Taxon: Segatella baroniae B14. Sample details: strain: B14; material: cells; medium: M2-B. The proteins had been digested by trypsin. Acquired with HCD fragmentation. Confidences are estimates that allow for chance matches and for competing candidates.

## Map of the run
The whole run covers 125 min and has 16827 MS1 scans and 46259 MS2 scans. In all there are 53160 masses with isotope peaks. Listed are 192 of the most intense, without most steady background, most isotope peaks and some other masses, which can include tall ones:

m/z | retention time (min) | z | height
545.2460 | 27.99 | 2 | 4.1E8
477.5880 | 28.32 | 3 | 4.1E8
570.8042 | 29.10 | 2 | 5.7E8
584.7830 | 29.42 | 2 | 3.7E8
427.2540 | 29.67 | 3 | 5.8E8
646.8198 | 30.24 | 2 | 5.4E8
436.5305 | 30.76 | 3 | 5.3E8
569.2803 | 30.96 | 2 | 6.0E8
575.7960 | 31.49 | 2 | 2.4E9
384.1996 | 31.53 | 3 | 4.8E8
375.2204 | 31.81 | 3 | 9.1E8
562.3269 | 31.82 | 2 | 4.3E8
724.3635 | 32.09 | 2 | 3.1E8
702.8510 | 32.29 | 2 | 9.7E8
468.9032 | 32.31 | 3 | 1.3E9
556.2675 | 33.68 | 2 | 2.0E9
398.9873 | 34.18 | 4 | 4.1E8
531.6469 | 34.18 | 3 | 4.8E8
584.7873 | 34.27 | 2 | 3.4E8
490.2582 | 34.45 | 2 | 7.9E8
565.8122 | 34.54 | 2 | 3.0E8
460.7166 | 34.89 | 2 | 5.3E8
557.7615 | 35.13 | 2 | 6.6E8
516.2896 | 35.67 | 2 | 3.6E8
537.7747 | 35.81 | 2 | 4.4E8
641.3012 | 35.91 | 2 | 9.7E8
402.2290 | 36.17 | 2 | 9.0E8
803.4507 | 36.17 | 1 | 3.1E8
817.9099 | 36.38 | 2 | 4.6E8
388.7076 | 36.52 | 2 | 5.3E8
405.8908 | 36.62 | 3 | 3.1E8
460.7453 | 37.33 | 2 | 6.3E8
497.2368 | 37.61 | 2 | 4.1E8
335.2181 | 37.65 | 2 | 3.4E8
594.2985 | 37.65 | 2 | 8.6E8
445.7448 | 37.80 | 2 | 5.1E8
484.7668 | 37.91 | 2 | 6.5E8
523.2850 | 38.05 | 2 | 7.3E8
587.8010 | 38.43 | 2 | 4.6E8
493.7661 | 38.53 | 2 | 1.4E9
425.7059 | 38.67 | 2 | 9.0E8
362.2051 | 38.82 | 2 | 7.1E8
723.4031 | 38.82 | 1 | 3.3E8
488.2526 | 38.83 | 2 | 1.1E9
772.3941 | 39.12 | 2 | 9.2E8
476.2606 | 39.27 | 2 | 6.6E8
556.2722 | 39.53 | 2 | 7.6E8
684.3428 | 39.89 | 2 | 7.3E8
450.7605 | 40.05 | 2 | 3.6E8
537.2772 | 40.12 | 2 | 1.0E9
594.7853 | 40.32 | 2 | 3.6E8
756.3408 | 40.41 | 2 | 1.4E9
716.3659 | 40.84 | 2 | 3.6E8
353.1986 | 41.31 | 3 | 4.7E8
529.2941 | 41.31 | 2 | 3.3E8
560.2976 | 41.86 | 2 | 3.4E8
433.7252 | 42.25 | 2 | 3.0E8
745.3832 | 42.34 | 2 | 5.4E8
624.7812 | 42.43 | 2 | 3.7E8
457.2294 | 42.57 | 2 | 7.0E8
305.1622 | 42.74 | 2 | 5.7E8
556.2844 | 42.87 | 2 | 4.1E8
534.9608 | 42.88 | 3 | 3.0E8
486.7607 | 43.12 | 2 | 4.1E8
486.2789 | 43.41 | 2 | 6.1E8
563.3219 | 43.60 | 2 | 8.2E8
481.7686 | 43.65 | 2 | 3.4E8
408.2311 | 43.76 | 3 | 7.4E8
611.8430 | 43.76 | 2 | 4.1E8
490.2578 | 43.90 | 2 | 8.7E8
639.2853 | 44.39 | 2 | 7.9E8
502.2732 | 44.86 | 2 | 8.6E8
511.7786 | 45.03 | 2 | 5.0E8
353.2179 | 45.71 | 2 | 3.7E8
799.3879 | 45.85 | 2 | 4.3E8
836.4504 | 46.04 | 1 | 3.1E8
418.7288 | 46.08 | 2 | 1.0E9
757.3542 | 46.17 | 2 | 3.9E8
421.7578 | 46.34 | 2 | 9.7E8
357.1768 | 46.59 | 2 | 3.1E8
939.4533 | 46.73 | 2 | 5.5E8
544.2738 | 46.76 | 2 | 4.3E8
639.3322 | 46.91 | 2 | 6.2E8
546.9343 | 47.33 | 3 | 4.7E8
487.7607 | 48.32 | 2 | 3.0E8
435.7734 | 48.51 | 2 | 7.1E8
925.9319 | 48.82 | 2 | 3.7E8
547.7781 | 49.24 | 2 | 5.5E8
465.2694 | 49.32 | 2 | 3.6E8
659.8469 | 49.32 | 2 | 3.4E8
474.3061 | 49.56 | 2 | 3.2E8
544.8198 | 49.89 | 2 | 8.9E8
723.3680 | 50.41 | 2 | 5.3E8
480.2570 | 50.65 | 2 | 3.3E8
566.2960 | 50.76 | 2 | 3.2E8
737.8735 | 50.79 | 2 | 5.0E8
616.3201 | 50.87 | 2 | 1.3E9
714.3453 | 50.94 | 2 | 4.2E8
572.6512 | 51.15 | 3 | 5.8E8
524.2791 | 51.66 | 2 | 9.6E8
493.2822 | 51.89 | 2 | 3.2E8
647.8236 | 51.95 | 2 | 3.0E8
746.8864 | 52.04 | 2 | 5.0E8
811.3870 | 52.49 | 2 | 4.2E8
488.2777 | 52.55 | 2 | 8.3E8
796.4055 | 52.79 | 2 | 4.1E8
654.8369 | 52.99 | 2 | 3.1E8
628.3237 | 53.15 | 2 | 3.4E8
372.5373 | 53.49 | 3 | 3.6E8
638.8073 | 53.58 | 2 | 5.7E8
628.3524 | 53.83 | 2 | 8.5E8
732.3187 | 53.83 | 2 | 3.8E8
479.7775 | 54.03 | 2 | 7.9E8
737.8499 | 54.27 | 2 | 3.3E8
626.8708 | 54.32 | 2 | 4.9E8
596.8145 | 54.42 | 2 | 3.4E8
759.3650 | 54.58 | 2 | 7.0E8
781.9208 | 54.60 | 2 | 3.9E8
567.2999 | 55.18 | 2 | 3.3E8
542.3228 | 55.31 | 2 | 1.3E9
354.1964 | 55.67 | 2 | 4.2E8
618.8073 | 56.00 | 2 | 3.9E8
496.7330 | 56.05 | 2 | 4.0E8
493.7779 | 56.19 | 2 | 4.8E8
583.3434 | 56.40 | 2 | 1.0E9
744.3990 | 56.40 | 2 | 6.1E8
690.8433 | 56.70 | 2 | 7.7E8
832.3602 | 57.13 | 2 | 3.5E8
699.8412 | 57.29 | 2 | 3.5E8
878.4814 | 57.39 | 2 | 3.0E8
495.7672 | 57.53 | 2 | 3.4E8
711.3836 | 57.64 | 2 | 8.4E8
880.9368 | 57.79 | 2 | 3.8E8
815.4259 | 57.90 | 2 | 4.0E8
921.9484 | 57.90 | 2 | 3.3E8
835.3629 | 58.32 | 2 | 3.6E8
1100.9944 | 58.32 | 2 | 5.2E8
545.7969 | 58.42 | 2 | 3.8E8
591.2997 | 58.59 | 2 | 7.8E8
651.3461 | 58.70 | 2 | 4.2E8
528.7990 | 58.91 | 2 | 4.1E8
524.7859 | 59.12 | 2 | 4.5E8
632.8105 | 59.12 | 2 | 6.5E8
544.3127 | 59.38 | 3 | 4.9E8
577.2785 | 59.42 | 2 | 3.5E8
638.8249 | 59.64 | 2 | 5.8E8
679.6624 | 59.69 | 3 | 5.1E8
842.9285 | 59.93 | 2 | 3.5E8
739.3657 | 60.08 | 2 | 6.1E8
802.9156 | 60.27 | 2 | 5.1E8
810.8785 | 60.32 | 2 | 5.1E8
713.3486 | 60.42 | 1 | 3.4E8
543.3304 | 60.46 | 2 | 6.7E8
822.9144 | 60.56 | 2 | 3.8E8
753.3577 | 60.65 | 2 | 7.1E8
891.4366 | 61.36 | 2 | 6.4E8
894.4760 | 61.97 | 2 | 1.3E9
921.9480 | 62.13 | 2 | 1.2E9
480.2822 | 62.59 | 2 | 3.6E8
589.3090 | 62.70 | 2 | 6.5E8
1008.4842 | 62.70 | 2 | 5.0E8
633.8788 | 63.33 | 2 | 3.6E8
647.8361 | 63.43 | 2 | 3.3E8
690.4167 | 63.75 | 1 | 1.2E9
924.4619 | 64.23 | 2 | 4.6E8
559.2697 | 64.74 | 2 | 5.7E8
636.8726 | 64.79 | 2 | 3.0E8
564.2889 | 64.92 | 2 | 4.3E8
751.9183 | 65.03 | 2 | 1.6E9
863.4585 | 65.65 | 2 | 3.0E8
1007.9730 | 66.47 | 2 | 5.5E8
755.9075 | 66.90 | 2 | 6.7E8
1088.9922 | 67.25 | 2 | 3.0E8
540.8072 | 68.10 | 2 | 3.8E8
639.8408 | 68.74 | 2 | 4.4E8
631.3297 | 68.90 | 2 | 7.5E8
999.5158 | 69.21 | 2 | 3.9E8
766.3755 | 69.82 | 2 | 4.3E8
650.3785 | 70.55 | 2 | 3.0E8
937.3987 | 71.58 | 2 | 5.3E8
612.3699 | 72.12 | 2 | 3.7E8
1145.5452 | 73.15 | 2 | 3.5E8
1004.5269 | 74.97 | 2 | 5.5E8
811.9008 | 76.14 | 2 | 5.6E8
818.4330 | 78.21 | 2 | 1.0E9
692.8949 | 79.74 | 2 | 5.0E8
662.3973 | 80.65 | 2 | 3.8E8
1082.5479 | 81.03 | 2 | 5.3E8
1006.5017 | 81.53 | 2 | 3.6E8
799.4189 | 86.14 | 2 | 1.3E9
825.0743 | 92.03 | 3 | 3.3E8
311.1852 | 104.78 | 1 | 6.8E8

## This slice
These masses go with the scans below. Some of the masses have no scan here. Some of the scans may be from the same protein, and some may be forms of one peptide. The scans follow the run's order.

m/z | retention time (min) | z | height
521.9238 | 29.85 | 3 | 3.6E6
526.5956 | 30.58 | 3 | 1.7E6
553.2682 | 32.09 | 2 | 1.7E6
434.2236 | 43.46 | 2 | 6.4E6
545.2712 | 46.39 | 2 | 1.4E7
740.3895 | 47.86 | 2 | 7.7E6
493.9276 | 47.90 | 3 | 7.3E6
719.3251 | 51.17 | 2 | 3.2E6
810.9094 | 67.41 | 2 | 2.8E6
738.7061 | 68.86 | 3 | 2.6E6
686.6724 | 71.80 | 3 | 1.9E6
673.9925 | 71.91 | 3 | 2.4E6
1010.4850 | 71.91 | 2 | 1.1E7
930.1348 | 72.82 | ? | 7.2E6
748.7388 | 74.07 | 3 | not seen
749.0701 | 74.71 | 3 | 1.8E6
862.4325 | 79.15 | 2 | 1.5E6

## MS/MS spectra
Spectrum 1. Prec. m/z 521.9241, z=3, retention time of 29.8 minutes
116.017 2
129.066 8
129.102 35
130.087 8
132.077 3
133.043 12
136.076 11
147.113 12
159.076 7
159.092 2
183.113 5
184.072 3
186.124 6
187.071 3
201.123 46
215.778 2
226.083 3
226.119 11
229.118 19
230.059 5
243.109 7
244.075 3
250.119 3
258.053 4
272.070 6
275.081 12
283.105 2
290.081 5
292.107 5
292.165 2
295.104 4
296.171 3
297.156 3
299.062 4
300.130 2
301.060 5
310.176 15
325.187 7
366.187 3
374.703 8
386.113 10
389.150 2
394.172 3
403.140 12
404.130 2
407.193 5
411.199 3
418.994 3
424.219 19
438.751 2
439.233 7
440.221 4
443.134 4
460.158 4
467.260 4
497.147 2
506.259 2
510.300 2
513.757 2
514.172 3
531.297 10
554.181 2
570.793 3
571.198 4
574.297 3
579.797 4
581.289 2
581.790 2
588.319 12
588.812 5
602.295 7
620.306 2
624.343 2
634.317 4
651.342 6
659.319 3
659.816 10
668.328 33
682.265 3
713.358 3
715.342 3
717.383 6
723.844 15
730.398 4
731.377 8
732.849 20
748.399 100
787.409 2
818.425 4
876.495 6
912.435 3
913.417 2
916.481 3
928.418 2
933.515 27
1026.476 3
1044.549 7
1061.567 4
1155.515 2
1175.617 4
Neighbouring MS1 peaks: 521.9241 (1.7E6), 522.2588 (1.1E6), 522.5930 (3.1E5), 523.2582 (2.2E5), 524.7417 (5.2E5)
ID: VEC(+57.02)NQGKPQVNYK (99%)
Ion assignments: 129.102 is y1-H2O+, 130.087 is y1-NH3+, 133.043 is C(cam) immonium, 136.076 is Y immonium, 147.113 is y1+, 186.124 is GK internal, 201.123 is a2+, 226.119 is PQ internal, 229.118 is b2+, 243.109 is NQ internal, 272.070 is EC(+57.02)-H2O internal, 275.081 is C(+57.02)N internal, 290.081 is EC(+57.02) internal, 292.165 is y2-H2O+, 300.130 is NQG internal, 310.176 is y2+, 325.187 is PQV internal, 366.187 is y6-NH3++, 374.703 is y6++, 389.150 is b3+, 403.140 is C(+57.02)NQ internal, 407.193 is y3-NH3+, 424.219 is y3+, 438.751 is y7++, 439.233 is PQVN internal, 460.158 is C(+57.02)NQG internal, 467.260 is y8++, 506.259 is y4-NH3+, 579.797 is y10-NH3++, 602.295 is PQVNY internal, 634.317 is y5-NH3+, 651.342 is y5+, 659.816 is y11-NH3++, 668.328 is y11++, 723.844 is y12-H2O++, 731.377 is y6-NH3+, 732.849 is y12++, 748.399 is y6+, 876.495 is y7+, 913.417 is b8+, 916.481 is y8-NH3+, 933.515 is y8+, 1044.549 is y9-NH3+, 1061.567 is y9+, 1175.617 is y10+

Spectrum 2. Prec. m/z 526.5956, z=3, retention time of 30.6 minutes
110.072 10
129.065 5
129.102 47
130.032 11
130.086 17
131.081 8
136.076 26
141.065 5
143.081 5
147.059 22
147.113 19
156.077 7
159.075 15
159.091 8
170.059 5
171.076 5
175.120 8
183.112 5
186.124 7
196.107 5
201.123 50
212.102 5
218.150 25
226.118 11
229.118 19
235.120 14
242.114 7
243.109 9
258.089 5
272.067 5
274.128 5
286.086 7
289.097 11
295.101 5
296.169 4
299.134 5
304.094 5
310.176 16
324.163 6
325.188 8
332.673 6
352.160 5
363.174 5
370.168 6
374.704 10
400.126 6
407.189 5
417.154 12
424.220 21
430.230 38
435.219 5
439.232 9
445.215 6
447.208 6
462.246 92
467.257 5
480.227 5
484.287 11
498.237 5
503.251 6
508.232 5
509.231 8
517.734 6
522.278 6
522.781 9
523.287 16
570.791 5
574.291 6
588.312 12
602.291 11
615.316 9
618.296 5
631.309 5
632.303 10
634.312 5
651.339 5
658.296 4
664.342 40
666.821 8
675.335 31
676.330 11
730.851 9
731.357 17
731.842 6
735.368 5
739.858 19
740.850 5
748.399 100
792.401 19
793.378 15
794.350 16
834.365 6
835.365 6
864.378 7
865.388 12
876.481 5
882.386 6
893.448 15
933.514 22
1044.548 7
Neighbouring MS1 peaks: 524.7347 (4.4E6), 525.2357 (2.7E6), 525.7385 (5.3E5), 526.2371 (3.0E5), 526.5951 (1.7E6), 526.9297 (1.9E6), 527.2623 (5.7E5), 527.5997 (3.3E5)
Against scan 1, the neutral mass is about 14.01 Da heavier. Recurring here: that scan's y1+, y2+, y3+, y5+, y6+, y6++, y8+ and y8++. Shifted by that mass, divided by the ion's charge: that scan's y11++ to 675.335, y12++ to 739.858.
ID: VEC(+71.04)NQGKPQVNYK (90%)
Ion assignments: 129.102 is y1-H2O+, 130.086 is y1-NH3+, 136.076 is Y immonium, 147.113 is y1+, 201.123 is a2+, 229.118 is b2+, 310.176 is y2+, 325.188 is PQV internal, 374.704 is y6++, 407.189 is y3-NH3+, 417.154 is C(+71.04)NQ internal, 424.220 is y3+, 439.232 is PQVN internal, 467.257 is y8++, 522.781 is y9-NH3++, 523.287 is y4+, 588.312 is y10++, 602.291 is PQVNY internal, 634.312 is y5-NH3+, 651.339 is y5+, 666.821 is y11-NH3++, 675.335 is y11++, 730.851 is y12-H2O++, 739.858 is y12++, 748.399 is y6+, 933.514 is y8+, 1044.548 is y9-NH3+

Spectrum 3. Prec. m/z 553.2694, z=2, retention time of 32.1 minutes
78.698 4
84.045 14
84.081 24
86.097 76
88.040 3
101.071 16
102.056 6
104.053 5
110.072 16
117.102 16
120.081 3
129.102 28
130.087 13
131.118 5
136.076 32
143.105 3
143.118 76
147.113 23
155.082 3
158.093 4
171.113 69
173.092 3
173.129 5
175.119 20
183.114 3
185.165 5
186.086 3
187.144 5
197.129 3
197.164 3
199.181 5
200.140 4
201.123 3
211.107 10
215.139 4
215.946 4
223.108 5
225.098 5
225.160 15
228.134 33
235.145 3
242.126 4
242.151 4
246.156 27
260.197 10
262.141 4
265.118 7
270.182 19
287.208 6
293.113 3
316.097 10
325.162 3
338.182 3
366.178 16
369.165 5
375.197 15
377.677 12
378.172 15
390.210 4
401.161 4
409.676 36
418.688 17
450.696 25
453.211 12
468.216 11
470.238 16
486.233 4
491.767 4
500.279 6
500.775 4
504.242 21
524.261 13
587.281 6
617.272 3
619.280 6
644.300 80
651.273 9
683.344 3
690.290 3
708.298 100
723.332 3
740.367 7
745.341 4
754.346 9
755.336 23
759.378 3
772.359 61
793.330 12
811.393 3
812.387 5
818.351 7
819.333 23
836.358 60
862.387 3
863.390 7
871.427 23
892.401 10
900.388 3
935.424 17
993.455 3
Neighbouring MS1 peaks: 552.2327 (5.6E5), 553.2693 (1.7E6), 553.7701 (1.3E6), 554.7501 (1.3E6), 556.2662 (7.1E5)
ID: GLVQGM(+15.99)EEAR (99%)
Ion assignments: 84.045 is E-H2O immonium, 86.097 is L/I immonium, 101.071 is Q immonium, 102.056 is E immonium, 104.053 is M immonium, 143.118 is a2+, 158.093 is y1-NH3+, 171.113 is b2+, 175.119 is y1+, 186.086 is QG internal, 200.140 is VQ-CO internal, 228.134 is VQ internal, 246.156 is y2+, 270.182 is b3+, 375.197 is y3+, 409.676 is y7-H2O++, 468.216 is y8++, 486.233 is y4-H2O+, 504.242 is y4+, 587.281 is y5-CH4SO+, 644.300 is y6-CH4SO+, 651.273 is y5+, 690.290 is y6-H2O+, 708.298 is y6+, 772.359 is y7-CH4SO+, 818.351 is y7-H2O+, 819.333 is y7-NH3+, 836.358 is y7+, 871.427 is y8-CH4SO+, 935.424 is y8+

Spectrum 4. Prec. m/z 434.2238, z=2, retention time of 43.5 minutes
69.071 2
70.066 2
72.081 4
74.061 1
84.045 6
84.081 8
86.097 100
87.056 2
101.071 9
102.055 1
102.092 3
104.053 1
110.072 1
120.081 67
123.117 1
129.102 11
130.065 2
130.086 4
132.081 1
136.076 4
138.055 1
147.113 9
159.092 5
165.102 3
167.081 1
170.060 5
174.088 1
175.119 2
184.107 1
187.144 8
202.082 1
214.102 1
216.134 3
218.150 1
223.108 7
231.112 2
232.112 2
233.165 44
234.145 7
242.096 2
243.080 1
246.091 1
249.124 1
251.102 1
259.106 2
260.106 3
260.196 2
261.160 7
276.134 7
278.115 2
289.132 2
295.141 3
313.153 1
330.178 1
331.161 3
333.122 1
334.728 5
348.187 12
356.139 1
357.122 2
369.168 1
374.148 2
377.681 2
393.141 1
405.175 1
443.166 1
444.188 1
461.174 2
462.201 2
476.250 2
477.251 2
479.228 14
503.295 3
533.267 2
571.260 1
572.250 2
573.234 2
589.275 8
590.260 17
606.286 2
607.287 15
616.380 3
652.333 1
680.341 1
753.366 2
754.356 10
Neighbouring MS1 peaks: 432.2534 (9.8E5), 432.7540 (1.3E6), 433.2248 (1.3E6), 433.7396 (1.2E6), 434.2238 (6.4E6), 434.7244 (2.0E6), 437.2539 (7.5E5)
ID: LFQMNSK (99%)
Ion assignments: 84.045 is Q-NH3 immonium, 84.081 is K-NH3 immonium, 86.097 is L/I immonium, 87.056 is N immonium, 101.071 is Q immonium, 104.053 is M immonium, 120.081 is F immonium, 129.102 is y1-H2O+, 130.086 is y1-NH3+, 147.113 is y1+, 174.088 is NS-CO internal, 202.082 is NS internal, 216.134 is y2-H2O+, 231.112 is y4-H2O++, 232.112 is QM-CO internal, 233.165 is a2+, 234.145 is y2+, 246.091 is MN internal, 260.106 is QM internal, 261.160 is b2+, 276.134 is FQ internal, 295.141 is y5-H2O++, 330.178 is y3-H2O+, 331.161 is y3-NH3+, 333.122 is MNS internal, 348.187 is y3+, 369.168 is y6-NH3++, 374.148 is QMN internal, 377.681 is y6++, 462.201 is y4-NH3+, 479.228 is y4+, 589.275 is y5-H2O+, 590.260 is y5-NH3+, 607.287 is y5+, 754.356 is y6+

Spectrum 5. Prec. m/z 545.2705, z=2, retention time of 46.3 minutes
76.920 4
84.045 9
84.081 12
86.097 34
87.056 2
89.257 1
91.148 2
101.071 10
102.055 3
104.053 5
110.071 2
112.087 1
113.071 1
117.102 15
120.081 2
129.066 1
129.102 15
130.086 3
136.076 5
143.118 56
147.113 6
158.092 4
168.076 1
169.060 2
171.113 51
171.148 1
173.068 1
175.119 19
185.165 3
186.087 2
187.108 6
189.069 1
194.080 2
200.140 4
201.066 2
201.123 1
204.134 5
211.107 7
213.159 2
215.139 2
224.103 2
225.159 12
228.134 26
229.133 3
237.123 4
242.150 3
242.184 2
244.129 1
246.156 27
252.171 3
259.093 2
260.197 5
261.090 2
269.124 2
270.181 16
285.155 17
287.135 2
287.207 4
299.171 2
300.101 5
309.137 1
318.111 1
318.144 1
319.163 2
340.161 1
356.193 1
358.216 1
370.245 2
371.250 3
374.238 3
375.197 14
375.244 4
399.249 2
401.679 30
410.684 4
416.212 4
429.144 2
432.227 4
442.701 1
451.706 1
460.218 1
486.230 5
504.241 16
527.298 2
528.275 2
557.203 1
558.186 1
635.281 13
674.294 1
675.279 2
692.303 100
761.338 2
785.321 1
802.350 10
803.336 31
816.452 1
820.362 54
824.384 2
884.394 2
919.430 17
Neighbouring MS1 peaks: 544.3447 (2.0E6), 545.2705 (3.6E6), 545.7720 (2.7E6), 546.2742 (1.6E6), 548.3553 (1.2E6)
Compared with scan 3, the neutral mass is about 16.00 Da lighter. Recurring here: scan 3's b2+, b3+, y1+, y2+, y3+ and y4+. Shifted by that mass, divided by the ion's charge: that scan's y5+ to 635.281, y6+ to 692.303, y7+ to 820.362, y8+ to 919.430, y8++ to 460.218.
ID: GLVQGMEEAR (99%)
Ion assignments: 84.045 is E-H2O immonium, 86.097 is L/I immonium, 101.071 is Q immonium, 102.055 is E immonium, 104.053 is M immonium, 112.087 is R-NH3 immonium, 143.118 is a2+, 158.092 is y1-NH3+, 171.113 is b2+, 175.119 is y1+, 185.165 is LV-CO internal, 186.087 is QG internal, 189.069 is GM internal, 200.140 is VQ-CO internal, 213.159 is LV internal, 228.134 is VQ internal, 229.133 is y2-NH3+, 242.184 is a3+, 246.156 is y2+, 252.171 is b3-H2O+, 259.093 is EE internal, 261.090 is ME internal, 270.181 is b3+, 285.155 is VQG internal, 300.101 is GME-H2O internal, 309.137 is y5-H2O++, 318.111 is GME internal, 318.144 is y5++, 375.197 is y3+, 401.679 is y7-H2O++, 410.684 is y7++, 451.706 is y8-NH3++, 460.218 is y8++, 486.230 is y4-H2O+, 504.241 is y4+, 635.281 is y5+, 674.294 is y6-H2O+, 675.279 is y6-NH3+, 692.303 is y6+, 802.350 is y7-H2O+, 803.336 is y7-NH3+, 820.362 is y7+, 919.430 is y8+

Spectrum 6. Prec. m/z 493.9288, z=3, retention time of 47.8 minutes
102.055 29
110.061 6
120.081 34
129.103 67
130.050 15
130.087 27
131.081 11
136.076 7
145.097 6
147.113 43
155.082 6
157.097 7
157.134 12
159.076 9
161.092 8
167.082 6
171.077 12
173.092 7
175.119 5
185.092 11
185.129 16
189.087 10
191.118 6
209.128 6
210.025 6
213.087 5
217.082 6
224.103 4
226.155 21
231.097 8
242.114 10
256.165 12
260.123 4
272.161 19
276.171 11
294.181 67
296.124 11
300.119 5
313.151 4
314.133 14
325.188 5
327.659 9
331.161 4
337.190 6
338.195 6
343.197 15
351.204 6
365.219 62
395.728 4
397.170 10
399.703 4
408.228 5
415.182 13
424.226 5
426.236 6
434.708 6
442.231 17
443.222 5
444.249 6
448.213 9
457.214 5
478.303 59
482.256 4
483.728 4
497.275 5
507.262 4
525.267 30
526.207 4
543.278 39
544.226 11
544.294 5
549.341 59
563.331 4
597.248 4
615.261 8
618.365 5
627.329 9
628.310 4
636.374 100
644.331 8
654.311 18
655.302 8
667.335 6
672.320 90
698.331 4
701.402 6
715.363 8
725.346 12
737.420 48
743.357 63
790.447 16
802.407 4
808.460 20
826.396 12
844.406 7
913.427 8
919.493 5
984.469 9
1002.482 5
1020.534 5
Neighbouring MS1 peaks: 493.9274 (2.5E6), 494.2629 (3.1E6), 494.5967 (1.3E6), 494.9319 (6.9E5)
ID: KPSETEATSALAFK (99%)
Ion assignments: 102.055 is E immonium, 120.081 is F immonium, 129.103 is y1-H2O+, 130.087 is y1-NH3+, 131.081 is SA-CO internal, 145.097 is AT-CO internal, 147.113 is y1+, 155.082 is AT-H2O internal, 157.097 is b3++, 157.134 is AL-CO internal, 159.076 is SA internal, 161.092 is TS-CO internal, 167.082 is PS-H2O internal, 171.077 is TS-H2O internal, 173.092 is AT internal, 185.092 is PS internal, 185.129 is AL internal, 189.087 is TS internal, 209.128 is b2-NH3+, 213.087 is ET-H2O internal, 217.082 is SE internal, 226.155 is b2+, 231.097 is ET internal, 242.114 is ATS-H2O internal, 256.165 is ALA internal, 260.123 is ATS internal, 272.161 is SAL internal, 276.171 is y2-H2O+, 294.181 is y2+, 296.124 is PSE-H2O internal, 314.133 is PSE internal, 327.659 is b6-H2O++, 331.161 is ATSA internal, 343.197 is SALA internal, 365.219 is y3+, 395.728 is y8-H2O++, 415.182 is PSET internal, 442.231 is b4+, 457.214 is b9-H2O++, 478.303 is y4+, 525.267 is b5-H2O+, 543.278 is b5+, 544.226 is PSETE internal, 549.341 is y5+, 615.261 is PSETEA internal, 618.365 is y6-H2O+, 636.374 is y6+, 654.311 is b6-H2O+, 667.335 is b13++, 672.320 is b6+, 715.363 is a7+, 725.346 is b7-H2O+, 737.420 is y7+, 743.357 is b7+, 790.447 is y8-H2O+, 808.460 is y8+, 826.396 is b8-H2O+, 844.406 is b8+, 913.427 is b9-H2O+, 919.493 is y9-H2O+, 984.469 is b10-H2O+, 1002.482 is b10+, 1020.534 is y10-H2O+

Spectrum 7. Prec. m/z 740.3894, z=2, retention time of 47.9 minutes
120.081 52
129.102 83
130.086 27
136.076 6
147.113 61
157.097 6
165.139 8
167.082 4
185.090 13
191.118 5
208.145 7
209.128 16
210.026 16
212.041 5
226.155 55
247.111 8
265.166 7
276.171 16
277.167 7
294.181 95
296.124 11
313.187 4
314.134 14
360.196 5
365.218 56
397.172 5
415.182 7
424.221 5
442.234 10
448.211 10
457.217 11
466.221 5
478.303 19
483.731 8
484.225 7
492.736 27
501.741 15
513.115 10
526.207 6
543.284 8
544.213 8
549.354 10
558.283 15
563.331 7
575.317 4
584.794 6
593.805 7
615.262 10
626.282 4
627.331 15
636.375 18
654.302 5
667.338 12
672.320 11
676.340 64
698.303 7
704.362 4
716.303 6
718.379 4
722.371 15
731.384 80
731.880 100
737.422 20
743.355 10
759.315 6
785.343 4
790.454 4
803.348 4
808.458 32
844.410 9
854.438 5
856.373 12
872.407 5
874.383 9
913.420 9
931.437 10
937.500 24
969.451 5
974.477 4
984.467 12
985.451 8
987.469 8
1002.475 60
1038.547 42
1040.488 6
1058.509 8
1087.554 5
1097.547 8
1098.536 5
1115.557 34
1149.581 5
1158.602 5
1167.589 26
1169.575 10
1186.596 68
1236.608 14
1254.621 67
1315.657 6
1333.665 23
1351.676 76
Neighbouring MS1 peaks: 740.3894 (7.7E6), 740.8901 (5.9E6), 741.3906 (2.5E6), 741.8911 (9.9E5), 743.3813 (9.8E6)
Same neutral mass as scan 6, at another charge and at about the same time. Recurring here: that scan's b13++, y1+, y2+, y3+, y4+, y6+, y7+ and y8+.
ID: KPSETEATSALAFK (99%)
Ion assignments: 120.081 is F immonium, 129.102 is y1-H2O+, 130.086 is y1-NH3+, 147.113 is y1+, 157.097 is PS-CO internal, 167.082 is PS-H2O internal, 185.090 is PS internal, 208.145 is b2-H2O+, 209.128 is b2-NH3+, 226.155 is b2+, 276.171 is y2-H2O+, 294.181 is y2+, 296.124 is PSE-H2O internal, 313.187 is b3+, 314.134 is PSE internal, 365.218 is y3+, 415.182 is PSET internal, 424.221 is b4-H2O+, 442.234 is b4+, 457.217 is b9-H2O++, 466.221 is b9++, 478.303 is y4+, 492.736 is b10-H2O++, 501.741 is b10++, 558.283 is b11++, 584.794 is b12-H2O++, 593.805 is b12++, 615.262 is PSETEA internal, 636.375 is y6+, 667.338 is b13++, 672.320 is b6+, 676.340 is y13++, 731.384 is precursor-H2O++, 731.880 is precursor-NH3++, 737.422 is y7+, 743.355 is b7+, 808.458 is y8+, 844.410 is b8+, 913.420 is b9-H2O+, 931.437 is b9+, 937.500 is y9+, 974.477 is a10+, 984.467 is b10-H2O+, 985.451 is b10-NH3+, 1002.475 is b10+, 1038.547 is y10+, 1097.547 is b11-H2O+, 1098.536 is b11-NH3+, 1115.557 is b11+, 1149.581 is y11-H2O+, 1158.602 is a12+, 1167.589 is y11+, 1169.575 is b12-NH3+, 1186.596 is b12+, 1236.608 is y12-H2O+, 1254.621 is y12+, 1315.657 is b13-H2O+, 1333.665 is b13+, 1351.676 is y13+

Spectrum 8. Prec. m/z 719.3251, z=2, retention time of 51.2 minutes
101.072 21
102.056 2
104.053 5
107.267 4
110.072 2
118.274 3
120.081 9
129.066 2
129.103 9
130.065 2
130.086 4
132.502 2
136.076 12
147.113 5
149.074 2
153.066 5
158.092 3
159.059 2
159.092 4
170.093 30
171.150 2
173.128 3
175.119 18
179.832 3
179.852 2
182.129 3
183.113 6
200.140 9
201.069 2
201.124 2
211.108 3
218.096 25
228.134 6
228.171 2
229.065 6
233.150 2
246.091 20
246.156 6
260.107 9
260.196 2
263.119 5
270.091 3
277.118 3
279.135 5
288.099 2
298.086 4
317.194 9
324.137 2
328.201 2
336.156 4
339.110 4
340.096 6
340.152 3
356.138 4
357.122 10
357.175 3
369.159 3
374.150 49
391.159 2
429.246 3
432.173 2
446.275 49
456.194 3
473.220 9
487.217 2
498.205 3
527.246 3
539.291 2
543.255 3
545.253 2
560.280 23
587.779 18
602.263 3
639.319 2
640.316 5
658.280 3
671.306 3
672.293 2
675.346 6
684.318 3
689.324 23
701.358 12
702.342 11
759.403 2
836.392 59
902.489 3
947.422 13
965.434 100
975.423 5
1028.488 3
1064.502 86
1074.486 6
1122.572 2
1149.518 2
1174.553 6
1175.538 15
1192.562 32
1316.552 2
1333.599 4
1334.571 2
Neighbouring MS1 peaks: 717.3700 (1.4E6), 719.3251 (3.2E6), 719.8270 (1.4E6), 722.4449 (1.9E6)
ID: NMQVEFENEAAR (99%)
Ion assignments: 101.072 is Q immonium, 102.056 is E immonium, 104.053 is M immonium, 120.081 is F immonium, 158.092 is y1-NH3+, 175.119 is y1+, 200.140 is QV-CO internal, 218.096 is a2+, 228.134 is QV internal, 229.065 is b2-NH3+, 246.091 is b2+, 246.156 is y2+, 260.107 is MQ internal, 277.118 is EF internal, 317.194 is y3+, 336.156 is y6-H2O++, 356.138 is b3-H2O+, 357.122 is b3-NH3+, 357.175 is QVE internal, 374.150 is b3+, 391.159 is FEN internal, 456.194 is b4-NH3+, 473.220 is b4+, 543.255 is y5-NH3+, 560.280 is y5+, 587.779 is y10-H2O++, 602.263 is b5+, 671.306 is y6-H2O+, 672.293 is y6-NH3+, 689.324 is y6+, 836.392 is y7+, 947.422 is y8-H2O+, 965.434 is y8+, 1064.502 is y9+, 1174.553 is y10-H2O+, 1175.538 is y10-NH3+, 1192.562 is y10+

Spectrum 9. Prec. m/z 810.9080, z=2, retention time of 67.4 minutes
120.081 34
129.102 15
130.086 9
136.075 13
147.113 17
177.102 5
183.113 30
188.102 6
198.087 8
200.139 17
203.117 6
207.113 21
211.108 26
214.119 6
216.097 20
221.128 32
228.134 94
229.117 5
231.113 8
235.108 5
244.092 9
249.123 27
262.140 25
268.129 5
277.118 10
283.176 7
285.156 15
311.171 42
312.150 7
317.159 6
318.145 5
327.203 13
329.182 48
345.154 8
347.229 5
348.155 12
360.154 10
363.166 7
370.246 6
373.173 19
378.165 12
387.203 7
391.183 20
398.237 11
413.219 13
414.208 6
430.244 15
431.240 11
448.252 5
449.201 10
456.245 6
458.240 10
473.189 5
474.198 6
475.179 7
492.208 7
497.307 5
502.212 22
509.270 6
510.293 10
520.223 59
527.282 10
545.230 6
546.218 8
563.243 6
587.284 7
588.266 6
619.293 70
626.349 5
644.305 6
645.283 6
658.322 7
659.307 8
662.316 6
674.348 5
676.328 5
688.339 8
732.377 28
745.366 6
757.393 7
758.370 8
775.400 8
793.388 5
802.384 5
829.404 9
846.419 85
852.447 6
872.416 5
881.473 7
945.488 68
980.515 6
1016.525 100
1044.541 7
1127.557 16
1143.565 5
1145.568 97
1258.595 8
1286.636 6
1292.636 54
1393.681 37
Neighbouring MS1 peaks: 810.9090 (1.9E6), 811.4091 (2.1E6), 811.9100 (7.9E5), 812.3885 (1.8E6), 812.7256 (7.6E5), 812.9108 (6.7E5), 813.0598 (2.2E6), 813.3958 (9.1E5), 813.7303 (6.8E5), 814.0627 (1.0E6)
ID: LNTFEAVNIVEEDK (99%)
Ion assignments: 120.081 is F immonium, 129.102 is y1-H2O+, 130.086 is y1-NH3+, 147.113 is y1+, 188.102 is NT-CO internal, 198.087 is NT-H2O internal, 200.139 is a2+, 211.108 is b2-NH3+, 214.119 is VN internal, 216.097 is NT internal, 221.128 is TF-CO internal, 228.134 is b2+, 229.117 is VE internal, 231.113 is TF-H2O internal, 249.123 is TF internal, 262.140 is y2+, 277.118 is FE internal, 285.156 is AVN internal, 311.171 is b3-H2O+, 327.203 is VNI internal, 329.182 is b3+, 345.154 is NTF-H2O internal, 348.155 is FEA internal, 360.154 is TFE-H2O internal, 363.166 is NTF internal, 373.173 is y3-H2O+, 378.165 is TFE internal, 391.183 is y3+, 398.237 is AVNI internal, 449.201 is TFEA internal, 456.245 is NIVE internal, 458.240 is b4-H2O+, 473.189 is VEED internal, 492.208 is NTFE internal, 502.212 is y4-H2O+, 520.223 is y4+, 587.284 is b5-H2O+, 588.266 is b5-NH3+, 619.293 is y5+, 658.322 is b6-H2O+, 659.307 is b6-NH3+, 676.328 is b6+, 688.339 is y12-H2O++, 732.377 is y6+, 745.366 is y13-H2O++, 757.393 is b7-H2O+, 758.370 is b7-NH3+, 775.400 is b7+, 846.419 is y7+, 872.416 is b8-NH3+, 945.488 is y8+, 1016.525 is y9+, 1127.557 is y10-H2O+, 1145.568 is y10+, 1292.636 is y11+, 1393.681 is y12+

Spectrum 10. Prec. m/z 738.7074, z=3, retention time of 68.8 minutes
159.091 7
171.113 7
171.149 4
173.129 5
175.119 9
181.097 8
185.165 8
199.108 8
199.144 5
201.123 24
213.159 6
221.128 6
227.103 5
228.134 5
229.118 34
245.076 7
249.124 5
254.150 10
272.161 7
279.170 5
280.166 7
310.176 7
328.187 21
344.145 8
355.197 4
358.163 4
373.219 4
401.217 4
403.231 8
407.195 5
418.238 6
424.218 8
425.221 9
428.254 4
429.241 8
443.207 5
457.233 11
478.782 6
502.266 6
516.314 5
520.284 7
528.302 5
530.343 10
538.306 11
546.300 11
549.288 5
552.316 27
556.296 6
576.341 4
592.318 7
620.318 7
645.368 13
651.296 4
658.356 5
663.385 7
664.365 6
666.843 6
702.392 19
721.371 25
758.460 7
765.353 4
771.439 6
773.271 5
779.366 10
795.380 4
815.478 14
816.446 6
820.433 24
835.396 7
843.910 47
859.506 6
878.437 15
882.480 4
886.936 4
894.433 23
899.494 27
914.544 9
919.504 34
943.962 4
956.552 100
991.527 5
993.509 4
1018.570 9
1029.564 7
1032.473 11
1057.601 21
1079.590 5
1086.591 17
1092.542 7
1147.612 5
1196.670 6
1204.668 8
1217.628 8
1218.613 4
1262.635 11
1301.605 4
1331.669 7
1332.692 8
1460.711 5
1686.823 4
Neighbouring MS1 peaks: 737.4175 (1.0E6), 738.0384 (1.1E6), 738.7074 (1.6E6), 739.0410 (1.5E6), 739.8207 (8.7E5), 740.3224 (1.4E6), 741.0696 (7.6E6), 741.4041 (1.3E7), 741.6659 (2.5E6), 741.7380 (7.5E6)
ID: VEVVTPEENMGDVIGDLNKR (99%)
Ion assignments: 175.119 is y1+, 201.123 is a2+, 229.118 is b2+, 310.176 is b3-H2O+, 328.187 is b3+, 528.302 is b5+, 530.343 is y4+, 645.368 is y5+, 702.392 is y6+, 795.380 is y14++, 815.478 is y7+, 835.396 is y15-NH3++, 843.910 is y15++, 894.433 is y16++, 914.544 is y8+, 943.962 is y17++, 993.509 is y18++, 1029.564 is y9+, 1086.591 is y10+, 1217.628 is y11+, 1331.669 is y12+, 1460.711 is y13+, 1686.823 is y15+
Probably mixed in: VLDEVVVTAMGVSR, charge 2, m/z 737.90; its peaks: 213.159 is b2+, 418.238 is y4+, 457.233 is b4+, 556.296 is b5+, 620.318 is y6+, 721.371 is y7+, 820.433 is y8+, 919.504 is y9+, 1018.570 is y10+, 1147.612 is y11+, 1262.635 is y12+

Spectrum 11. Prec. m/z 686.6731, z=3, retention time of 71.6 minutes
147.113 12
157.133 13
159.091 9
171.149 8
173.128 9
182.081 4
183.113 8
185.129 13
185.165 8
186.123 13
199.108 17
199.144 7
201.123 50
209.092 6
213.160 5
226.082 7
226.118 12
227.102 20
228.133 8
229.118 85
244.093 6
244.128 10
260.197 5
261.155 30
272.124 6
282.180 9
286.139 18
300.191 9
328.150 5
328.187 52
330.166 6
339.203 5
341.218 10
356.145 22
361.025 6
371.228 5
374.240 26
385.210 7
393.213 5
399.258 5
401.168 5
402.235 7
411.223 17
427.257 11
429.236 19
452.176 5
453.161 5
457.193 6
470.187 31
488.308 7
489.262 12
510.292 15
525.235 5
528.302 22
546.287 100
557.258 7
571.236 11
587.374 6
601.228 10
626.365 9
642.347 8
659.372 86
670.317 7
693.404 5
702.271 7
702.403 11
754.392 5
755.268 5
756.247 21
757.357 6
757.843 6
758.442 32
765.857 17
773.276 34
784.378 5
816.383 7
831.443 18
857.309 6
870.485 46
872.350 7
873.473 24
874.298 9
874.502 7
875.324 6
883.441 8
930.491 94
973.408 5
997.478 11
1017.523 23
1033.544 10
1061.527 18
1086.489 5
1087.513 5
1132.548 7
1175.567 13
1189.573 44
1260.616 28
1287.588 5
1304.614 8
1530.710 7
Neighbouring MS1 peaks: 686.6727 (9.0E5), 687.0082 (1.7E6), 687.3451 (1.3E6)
Compared with scan 10, the neutral mass is about 156.10 Da lighter. Shared peaks include that scan's b2+, b3+ and b5+. Moved by the same mass: scan 10's y4+ to 374.240 (y3+ here), y5+ to 489.262 (y4+ here), y6+ to 546.287 (y5+ here), y7+ to 659.372 (y6+ here), y8+ to 758.442 (y7+ here).
ID: VEVVTPEENMGDVIGDLNK (99%)
Ion assignments: 147.113 is y1+, 171.149 is VV-CO internal, 199.108 is TP internal, 199.144 is VV internal, 201.123 is a2+, 209.092 is PE-H2O internal, 226.082 is EN-H2O internal, 227.102 is PE internal, 228.133 is LN internal, 229.118 is b2+, 244.093 is EN internal, 244.128 is y2-NH3+, 261.155 is y2+, 272.124 is GDV internal, 286.139 is IGD internal, 300.191 is a3+, 328.150 is TPE internal, 328.187 is b3+, 356.145 is PEE internal, 374.240 is y3+, 385.210 is GDVI internal, 399.258 is a4+, 427.257 is b4+, 429.236 is EVVT internal, 457.193 is TPEE internal, 470.187 is PEEN internal, 489.262 is y4+, 510.292 is b5-H2O+, 528.302 is b5+, 546.287 is y5+, 601.228 is PEENM internal, 642.347 is y6-NH3+, 659.372 is y6+, 754.392 is b7+, 758.442 is y7+, 765.857 is y14++, 816.383 is y15++, 873.473 is y8+, 883.441 is b8+, 930.491 is y9+, 997.478 is b9+, 1061.527 is y10+, 1175.567 is y11+, 1287.588 is y12-NH3+, 1304.614 is y12+, 1530.710 is y14+
Probably mixed in: LVQYPFPSPLGR, charge 2, m/z 687.38; its peaks: 213.160 is b2+, 341.218 is b3+, 626.365 is y6+, 870.485 is y8+, 1033.544 is y9+

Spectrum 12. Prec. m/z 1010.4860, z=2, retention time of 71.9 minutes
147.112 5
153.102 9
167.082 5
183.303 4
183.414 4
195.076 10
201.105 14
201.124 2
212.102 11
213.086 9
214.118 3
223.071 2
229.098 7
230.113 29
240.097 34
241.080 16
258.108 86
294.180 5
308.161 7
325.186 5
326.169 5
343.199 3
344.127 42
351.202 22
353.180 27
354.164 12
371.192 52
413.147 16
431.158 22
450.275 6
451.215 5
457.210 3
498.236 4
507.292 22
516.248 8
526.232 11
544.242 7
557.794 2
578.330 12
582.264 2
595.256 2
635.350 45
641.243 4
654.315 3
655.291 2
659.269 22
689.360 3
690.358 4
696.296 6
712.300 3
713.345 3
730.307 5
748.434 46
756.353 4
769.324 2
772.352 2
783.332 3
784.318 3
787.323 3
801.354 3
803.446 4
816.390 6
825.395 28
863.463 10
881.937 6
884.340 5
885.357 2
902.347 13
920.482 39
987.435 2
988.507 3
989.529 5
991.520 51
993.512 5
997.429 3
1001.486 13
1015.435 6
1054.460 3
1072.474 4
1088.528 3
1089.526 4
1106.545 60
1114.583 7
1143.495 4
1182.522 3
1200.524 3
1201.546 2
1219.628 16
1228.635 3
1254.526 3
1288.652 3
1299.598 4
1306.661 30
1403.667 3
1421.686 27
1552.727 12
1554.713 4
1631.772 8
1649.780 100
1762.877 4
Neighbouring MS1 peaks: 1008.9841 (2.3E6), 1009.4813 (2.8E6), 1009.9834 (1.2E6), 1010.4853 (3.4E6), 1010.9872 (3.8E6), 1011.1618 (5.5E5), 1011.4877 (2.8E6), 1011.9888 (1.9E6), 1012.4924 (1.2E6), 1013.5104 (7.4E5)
ID: QEIPMDSIDAGDIGAGVGFK (99%)
Ion assignments: 147.112 is y1+, 201.105 is PM-CO internal, 201.124 is SI internal, 214.118 is GVG internal, 229.098 is PM internal, 230.113 is a2+, 240.097 is b2-H2O+, 241.080 is b2-NH3+, 258.108 is b2+, 294.180 is y2+, 343.199 is a3+, 344.127 is PMD internal, 351.202 is y3+, 353.180 is b3-H2O+, 354.164 is b3-NH3+, 371.192 is b3+, 431.158 is PMDS internal, 450.275 is y4+, 451.215 is b4-NH3+, 457.210 is IPMD internal, 507.292 is y5+, 544.242 is PMDSI internal, 578.330 is y6+, 582.264 is b5-NH3+, 635.350 is y7+, 659.269 is PMDSID internal, 696.296 is b6-H2O+, 748.434 is y8+, 783.332 is b7-H2O+, 784.318 is b7-NH3+, 816.390 is y17-H2O++, 825.395 is y17++, 863.463 is y9+, 881.937 is y18++, 920.482 is y10+, 991.520 is y11+, 1001.486 is precursor-H2O++, 1088.528 is y12-H2O+, 1089.526 is y12-NH3+, 1106.545 is y12+, 1219.628 is y13+, 1254.526 is b12-H2O+, 1288.652 is y14-H2O+, 1306.661 is y14+, 1403.667 is y15-H2O+, 1421.686 is y15+, 1552.727 is y16+, 1631.772 is y17-H2O+, 1649.780 is y17+, 1762.877 is y18+

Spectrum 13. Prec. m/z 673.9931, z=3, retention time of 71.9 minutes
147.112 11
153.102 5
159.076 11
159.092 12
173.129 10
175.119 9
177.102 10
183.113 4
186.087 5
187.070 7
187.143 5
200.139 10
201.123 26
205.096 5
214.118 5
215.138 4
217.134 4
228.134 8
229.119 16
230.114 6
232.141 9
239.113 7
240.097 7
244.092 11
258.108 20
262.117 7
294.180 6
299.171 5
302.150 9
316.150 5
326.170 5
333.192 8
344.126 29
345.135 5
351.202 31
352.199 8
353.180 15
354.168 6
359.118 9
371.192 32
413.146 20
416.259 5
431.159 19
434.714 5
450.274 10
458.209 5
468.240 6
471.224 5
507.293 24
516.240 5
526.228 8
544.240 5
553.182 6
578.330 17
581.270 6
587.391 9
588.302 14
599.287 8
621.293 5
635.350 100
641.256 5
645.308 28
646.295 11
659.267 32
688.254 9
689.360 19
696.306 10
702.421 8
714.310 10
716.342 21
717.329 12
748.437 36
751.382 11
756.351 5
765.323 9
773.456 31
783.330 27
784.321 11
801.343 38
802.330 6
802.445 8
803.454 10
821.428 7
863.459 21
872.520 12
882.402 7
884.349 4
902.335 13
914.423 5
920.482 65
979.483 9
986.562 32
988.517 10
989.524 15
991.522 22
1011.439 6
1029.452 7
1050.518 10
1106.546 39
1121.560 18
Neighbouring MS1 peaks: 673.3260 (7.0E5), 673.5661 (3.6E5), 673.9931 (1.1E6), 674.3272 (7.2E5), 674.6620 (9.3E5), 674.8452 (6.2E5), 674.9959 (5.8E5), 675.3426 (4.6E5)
Same neutral mass as scan 12, in a different charge state and at about the same time. Shared peaks include that scan's y5+, y6+, y7+, y8+, y9+, y10+, y11+ and y12+.
ID: QEIPMDSIDAGDIGAGVGFK (99%)
Ion assignments: 147.112 is y1+, 159.076 is DA-CO internal, 173.129 is SI-CO internal, 177.102 is GF-CO internal, 183.113 is SI-H2O internal, 186.087 is GAG internal, 187.070 is DA internal, 201.123 is SI internal, 205.096 is GF internal, 214.118 is GVG internal, 228.134 is AGV internal, 229.119 is ID internal, 230.114 is a2+, 240.097 is b2-H2O+, 244.092 is DAG internal, 258.108 is b2+, 294.180 is y2+, 299.171 is IGAG internal, 316.150 is DSI internal, 333.192 is y3-H2O+, 344.126 is PMD internal, 351.202 is y3+, 353.180 is b3-H2O+, 354.168 is b3-NH3+, 359.118 is DAGD internal, 371.192 is b3+, 431.159 is PMDS internal, 450.274 is y4+, 468.240 is b4+, 471.224 is EIPM internal, 507.293 is y5+, 544.240 is PMDSI internal, 578.330 is y6+, 581.270 is b5-H2O+, 599.287 is b5+, 635.350 is y7+, 659.267 is PMDSID internal, 696.306 is b6-H2O+, 714.310 is b6+, 748.437 is y8+, 783.330 is b7-H2O+, 784.321 is b7-NH3+, 801.343 is b7+, 863.459 is y9+, 914.423 is b8+, 920.482 is y10+, 991.522 is y11+, 1011.439 is b9-H2O+, 1029.452 is b9+, 1106.546 is y12+

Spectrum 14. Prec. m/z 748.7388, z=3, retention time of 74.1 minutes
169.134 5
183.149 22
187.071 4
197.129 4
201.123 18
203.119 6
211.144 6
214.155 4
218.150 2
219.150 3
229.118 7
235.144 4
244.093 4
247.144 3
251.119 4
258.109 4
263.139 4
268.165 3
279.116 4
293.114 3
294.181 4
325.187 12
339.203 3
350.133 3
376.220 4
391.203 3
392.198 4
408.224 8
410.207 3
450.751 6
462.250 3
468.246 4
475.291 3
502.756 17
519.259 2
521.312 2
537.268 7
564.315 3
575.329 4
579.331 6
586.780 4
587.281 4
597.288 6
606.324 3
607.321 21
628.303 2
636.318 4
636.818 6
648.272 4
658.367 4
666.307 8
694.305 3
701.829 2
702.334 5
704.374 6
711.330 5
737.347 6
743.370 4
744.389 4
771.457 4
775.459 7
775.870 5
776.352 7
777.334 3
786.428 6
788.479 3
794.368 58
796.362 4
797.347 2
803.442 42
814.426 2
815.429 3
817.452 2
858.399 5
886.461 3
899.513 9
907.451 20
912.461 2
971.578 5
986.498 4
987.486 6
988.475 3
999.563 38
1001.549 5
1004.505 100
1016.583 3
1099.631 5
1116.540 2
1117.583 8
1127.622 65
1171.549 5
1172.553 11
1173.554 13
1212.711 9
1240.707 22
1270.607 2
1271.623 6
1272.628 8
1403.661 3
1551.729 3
ID: DILGAHPVPVQIPIGAEENFK (99%)
Ion assignments: 169.134 is PV-CO internal, 183.149 is IP-CO internal, 197.129 is PV internal, 201.123 is a2+, 211.144 is IP internal, 229.118 is b2+, 258.109 is GAE internal, 268.165 is PIG internal, 294.181 is y2+, 325.187 is PVQ internal, 339.203 is QIP internal, 408.224 is y3+, 450.751 is b9++, 468.246 is PIGAE internal, 502.756 is y9++, 519.259 is y4-H2O+, 521.312 is PVPVQ internal, 537.268 is y4+, 564.315 is b11++, 597.288 is PIGAEE internal, 607.321 is b6+, 666.307 is y5+, 704.374 is b7+, 737.347 is y6+, 776.352 is y7-H2O+, 794.368 is y7+, 803.442 is b8+, 907.451 is y8+, 986.498 is y9-H2O+, 987.486 is y9-NH3+, 999.563 is b10+, 1004.505 is y9+, 1099.631 is a11+, 1117.583 is y10+, 1127.622 is b11+, 1212.711 is a12+, 1240.707 is b12+
Probably mixed in: GDAGEYVFMVGDNAAHMVGTAK, charge 3, m/z 747.34; its peaks: 218.150 is y2+, 244.093 is b3+, 376.220 is y4+, 475.291 is y5+, 606.324 is y6+, 814.426 is y8+, 1171.549 is y12+

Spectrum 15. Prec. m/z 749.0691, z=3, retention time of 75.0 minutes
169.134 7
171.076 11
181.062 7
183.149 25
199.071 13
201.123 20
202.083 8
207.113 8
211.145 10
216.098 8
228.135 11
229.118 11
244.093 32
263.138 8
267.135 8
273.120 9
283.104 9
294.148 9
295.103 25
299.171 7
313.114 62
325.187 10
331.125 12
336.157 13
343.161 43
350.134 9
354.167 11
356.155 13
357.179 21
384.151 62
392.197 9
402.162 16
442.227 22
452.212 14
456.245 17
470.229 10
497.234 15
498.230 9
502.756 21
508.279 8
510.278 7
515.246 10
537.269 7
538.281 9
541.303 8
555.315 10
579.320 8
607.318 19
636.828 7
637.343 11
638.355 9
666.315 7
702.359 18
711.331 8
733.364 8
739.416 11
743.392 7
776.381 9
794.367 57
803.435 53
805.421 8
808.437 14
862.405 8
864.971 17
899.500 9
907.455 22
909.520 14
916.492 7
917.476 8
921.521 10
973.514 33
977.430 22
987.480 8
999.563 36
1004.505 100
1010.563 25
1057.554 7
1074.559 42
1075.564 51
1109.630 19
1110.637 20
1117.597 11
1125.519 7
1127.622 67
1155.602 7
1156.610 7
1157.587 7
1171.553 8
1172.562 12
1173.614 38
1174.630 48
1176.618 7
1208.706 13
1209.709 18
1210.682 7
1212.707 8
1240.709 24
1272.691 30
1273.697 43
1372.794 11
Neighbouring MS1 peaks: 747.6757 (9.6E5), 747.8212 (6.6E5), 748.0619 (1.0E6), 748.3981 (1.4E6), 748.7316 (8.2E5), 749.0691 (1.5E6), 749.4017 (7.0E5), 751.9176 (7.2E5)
ID: DILGAHPVPVQIPIGAEENFK at M+1 (99%)
Ion assignments: 201.123 is a2+, 229.118 is b2+, 325.187 is PVQ internal, 502.756 is y9++, 537.269 is y4+, 555.315 is b11-H2O++, 607.318 is b6+, 666.315 is y5+, 794.367 is y7+, 803.435 is b8+, 907.455 is y8+, 987.480 is y9-NH3+, 999.563 is b10+, 1004.505 is y9+, 1109.630 is b11-H2O+, 1110.637 is b11-H2O+ M+1, 1117.597 is y10+, 1127.622 is b11+, 1212.707 is a12+, 1240.709 is b12+

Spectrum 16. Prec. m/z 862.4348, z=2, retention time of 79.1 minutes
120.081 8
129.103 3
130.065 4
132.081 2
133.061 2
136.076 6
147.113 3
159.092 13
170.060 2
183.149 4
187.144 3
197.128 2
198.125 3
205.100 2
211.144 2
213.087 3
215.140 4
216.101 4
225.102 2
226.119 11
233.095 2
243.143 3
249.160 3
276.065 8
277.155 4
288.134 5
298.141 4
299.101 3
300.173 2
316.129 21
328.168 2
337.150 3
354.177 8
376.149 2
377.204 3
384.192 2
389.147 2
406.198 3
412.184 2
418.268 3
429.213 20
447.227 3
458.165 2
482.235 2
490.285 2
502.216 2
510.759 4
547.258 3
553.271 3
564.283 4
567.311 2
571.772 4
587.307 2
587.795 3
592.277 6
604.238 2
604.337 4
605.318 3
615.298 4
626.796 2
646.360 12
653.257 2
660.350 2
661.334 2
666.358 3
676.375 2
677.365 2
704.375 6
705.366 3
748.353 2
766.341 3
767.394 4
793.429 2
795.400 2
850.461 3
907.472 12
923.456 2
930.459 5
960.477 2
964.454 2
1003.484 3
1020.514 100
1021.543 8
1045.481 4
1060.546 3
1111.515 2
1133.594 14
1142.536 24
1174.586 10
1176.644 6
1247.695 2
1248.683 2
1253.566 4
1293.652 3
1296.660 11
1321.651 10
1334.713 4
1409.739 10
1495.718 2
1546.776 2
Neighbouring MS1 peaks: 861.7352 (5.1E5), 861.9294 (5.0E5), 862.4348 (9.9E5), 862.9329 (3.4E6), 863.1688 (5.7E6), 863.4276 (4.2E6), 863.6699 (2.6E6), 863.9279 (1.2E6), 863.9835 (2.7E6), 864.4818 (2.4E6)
ID: DC(+57.02)LSAGVLGGFPMTGLK at M+1 (90%)
Ion assignments: 120.081 is F immonium, 129.103 is y1-H2O+, 147.113 is y1+, 276.065 is b2+, 389.147 is b3+, 418.268 is y4+, 604.238 is b6+, 646.360 is y6+, 793.429 is y7+, 907.472 is y9+, 1176.644 is y12+, 1334.713 is y14+

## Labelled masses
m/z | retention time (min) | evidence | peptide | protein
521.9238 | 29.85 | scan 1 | VEC(+57.02)NQGKPQVNYK | fusA
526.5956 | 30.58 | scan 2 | VEC(+71.04)NQGKPQVNYK | fusA
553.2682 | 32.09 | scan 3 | GLVQGM(+15.99)EEAR | fusA
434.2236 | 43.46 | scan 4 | LFQMNSK | fusA
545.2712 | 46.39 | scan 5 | GLVQGMEEAR | fusA
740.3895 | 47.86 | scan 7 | KPSETEATSALAFK | fusA
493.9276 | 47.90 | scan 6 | KPSETEATSALAFK | fusA
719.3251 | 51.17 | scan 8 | NMQVEFENEAAR | Protein FecR C-terminal domain-containing protein (D8DZ72)
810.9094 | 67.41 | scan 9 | LNTFEAVNIVEEDK | Protein FecR C-terminal domain-containing protein (D8DZ72)
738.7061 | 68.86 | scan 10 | VEVVTPEENMGDVIGDLNKR | fusA
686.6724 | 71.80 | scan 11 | VEVVTPEENMGDVIGDLNK | fusA
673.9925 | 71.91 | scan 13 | QEIPMDSIDAGDIGAGVGFK | fusA
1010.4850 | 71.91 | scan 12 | QEIPMDSIDAGDIGAGVGFK | fusA
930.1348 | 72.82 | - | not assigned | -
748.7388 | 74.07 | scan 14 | DILGAHPVPVQIPIGAEENFK | fusA
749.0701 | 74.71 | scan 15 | DILGAHPVPVQIPIGAEENFK at M+1 | fusA
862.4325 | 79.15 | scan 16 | DC(+57.02)LSAGVLGGFPMTGLK at M+1 | fusA

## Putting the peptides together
- Scans 1, 2, 3, 4, 5, 6, 7, 10, 11, 12, 13, 14, 15 and 16: 9 peptides of Elongation factor G (fusA, D8E063, Segatella baroniae). These scans cover residues 156-176, 305-318, 358-384, 474-486, 553-569, 613-632 and 634-643 of its 704 residues.
- Scans 8 and 9: 2 peptides of Protein FecR C-terminal domain-containing protein (PBR_2785, D8DZ72, Segatella baroniae). These scans cover residues 176-187 and 208-221 of its 226 residues.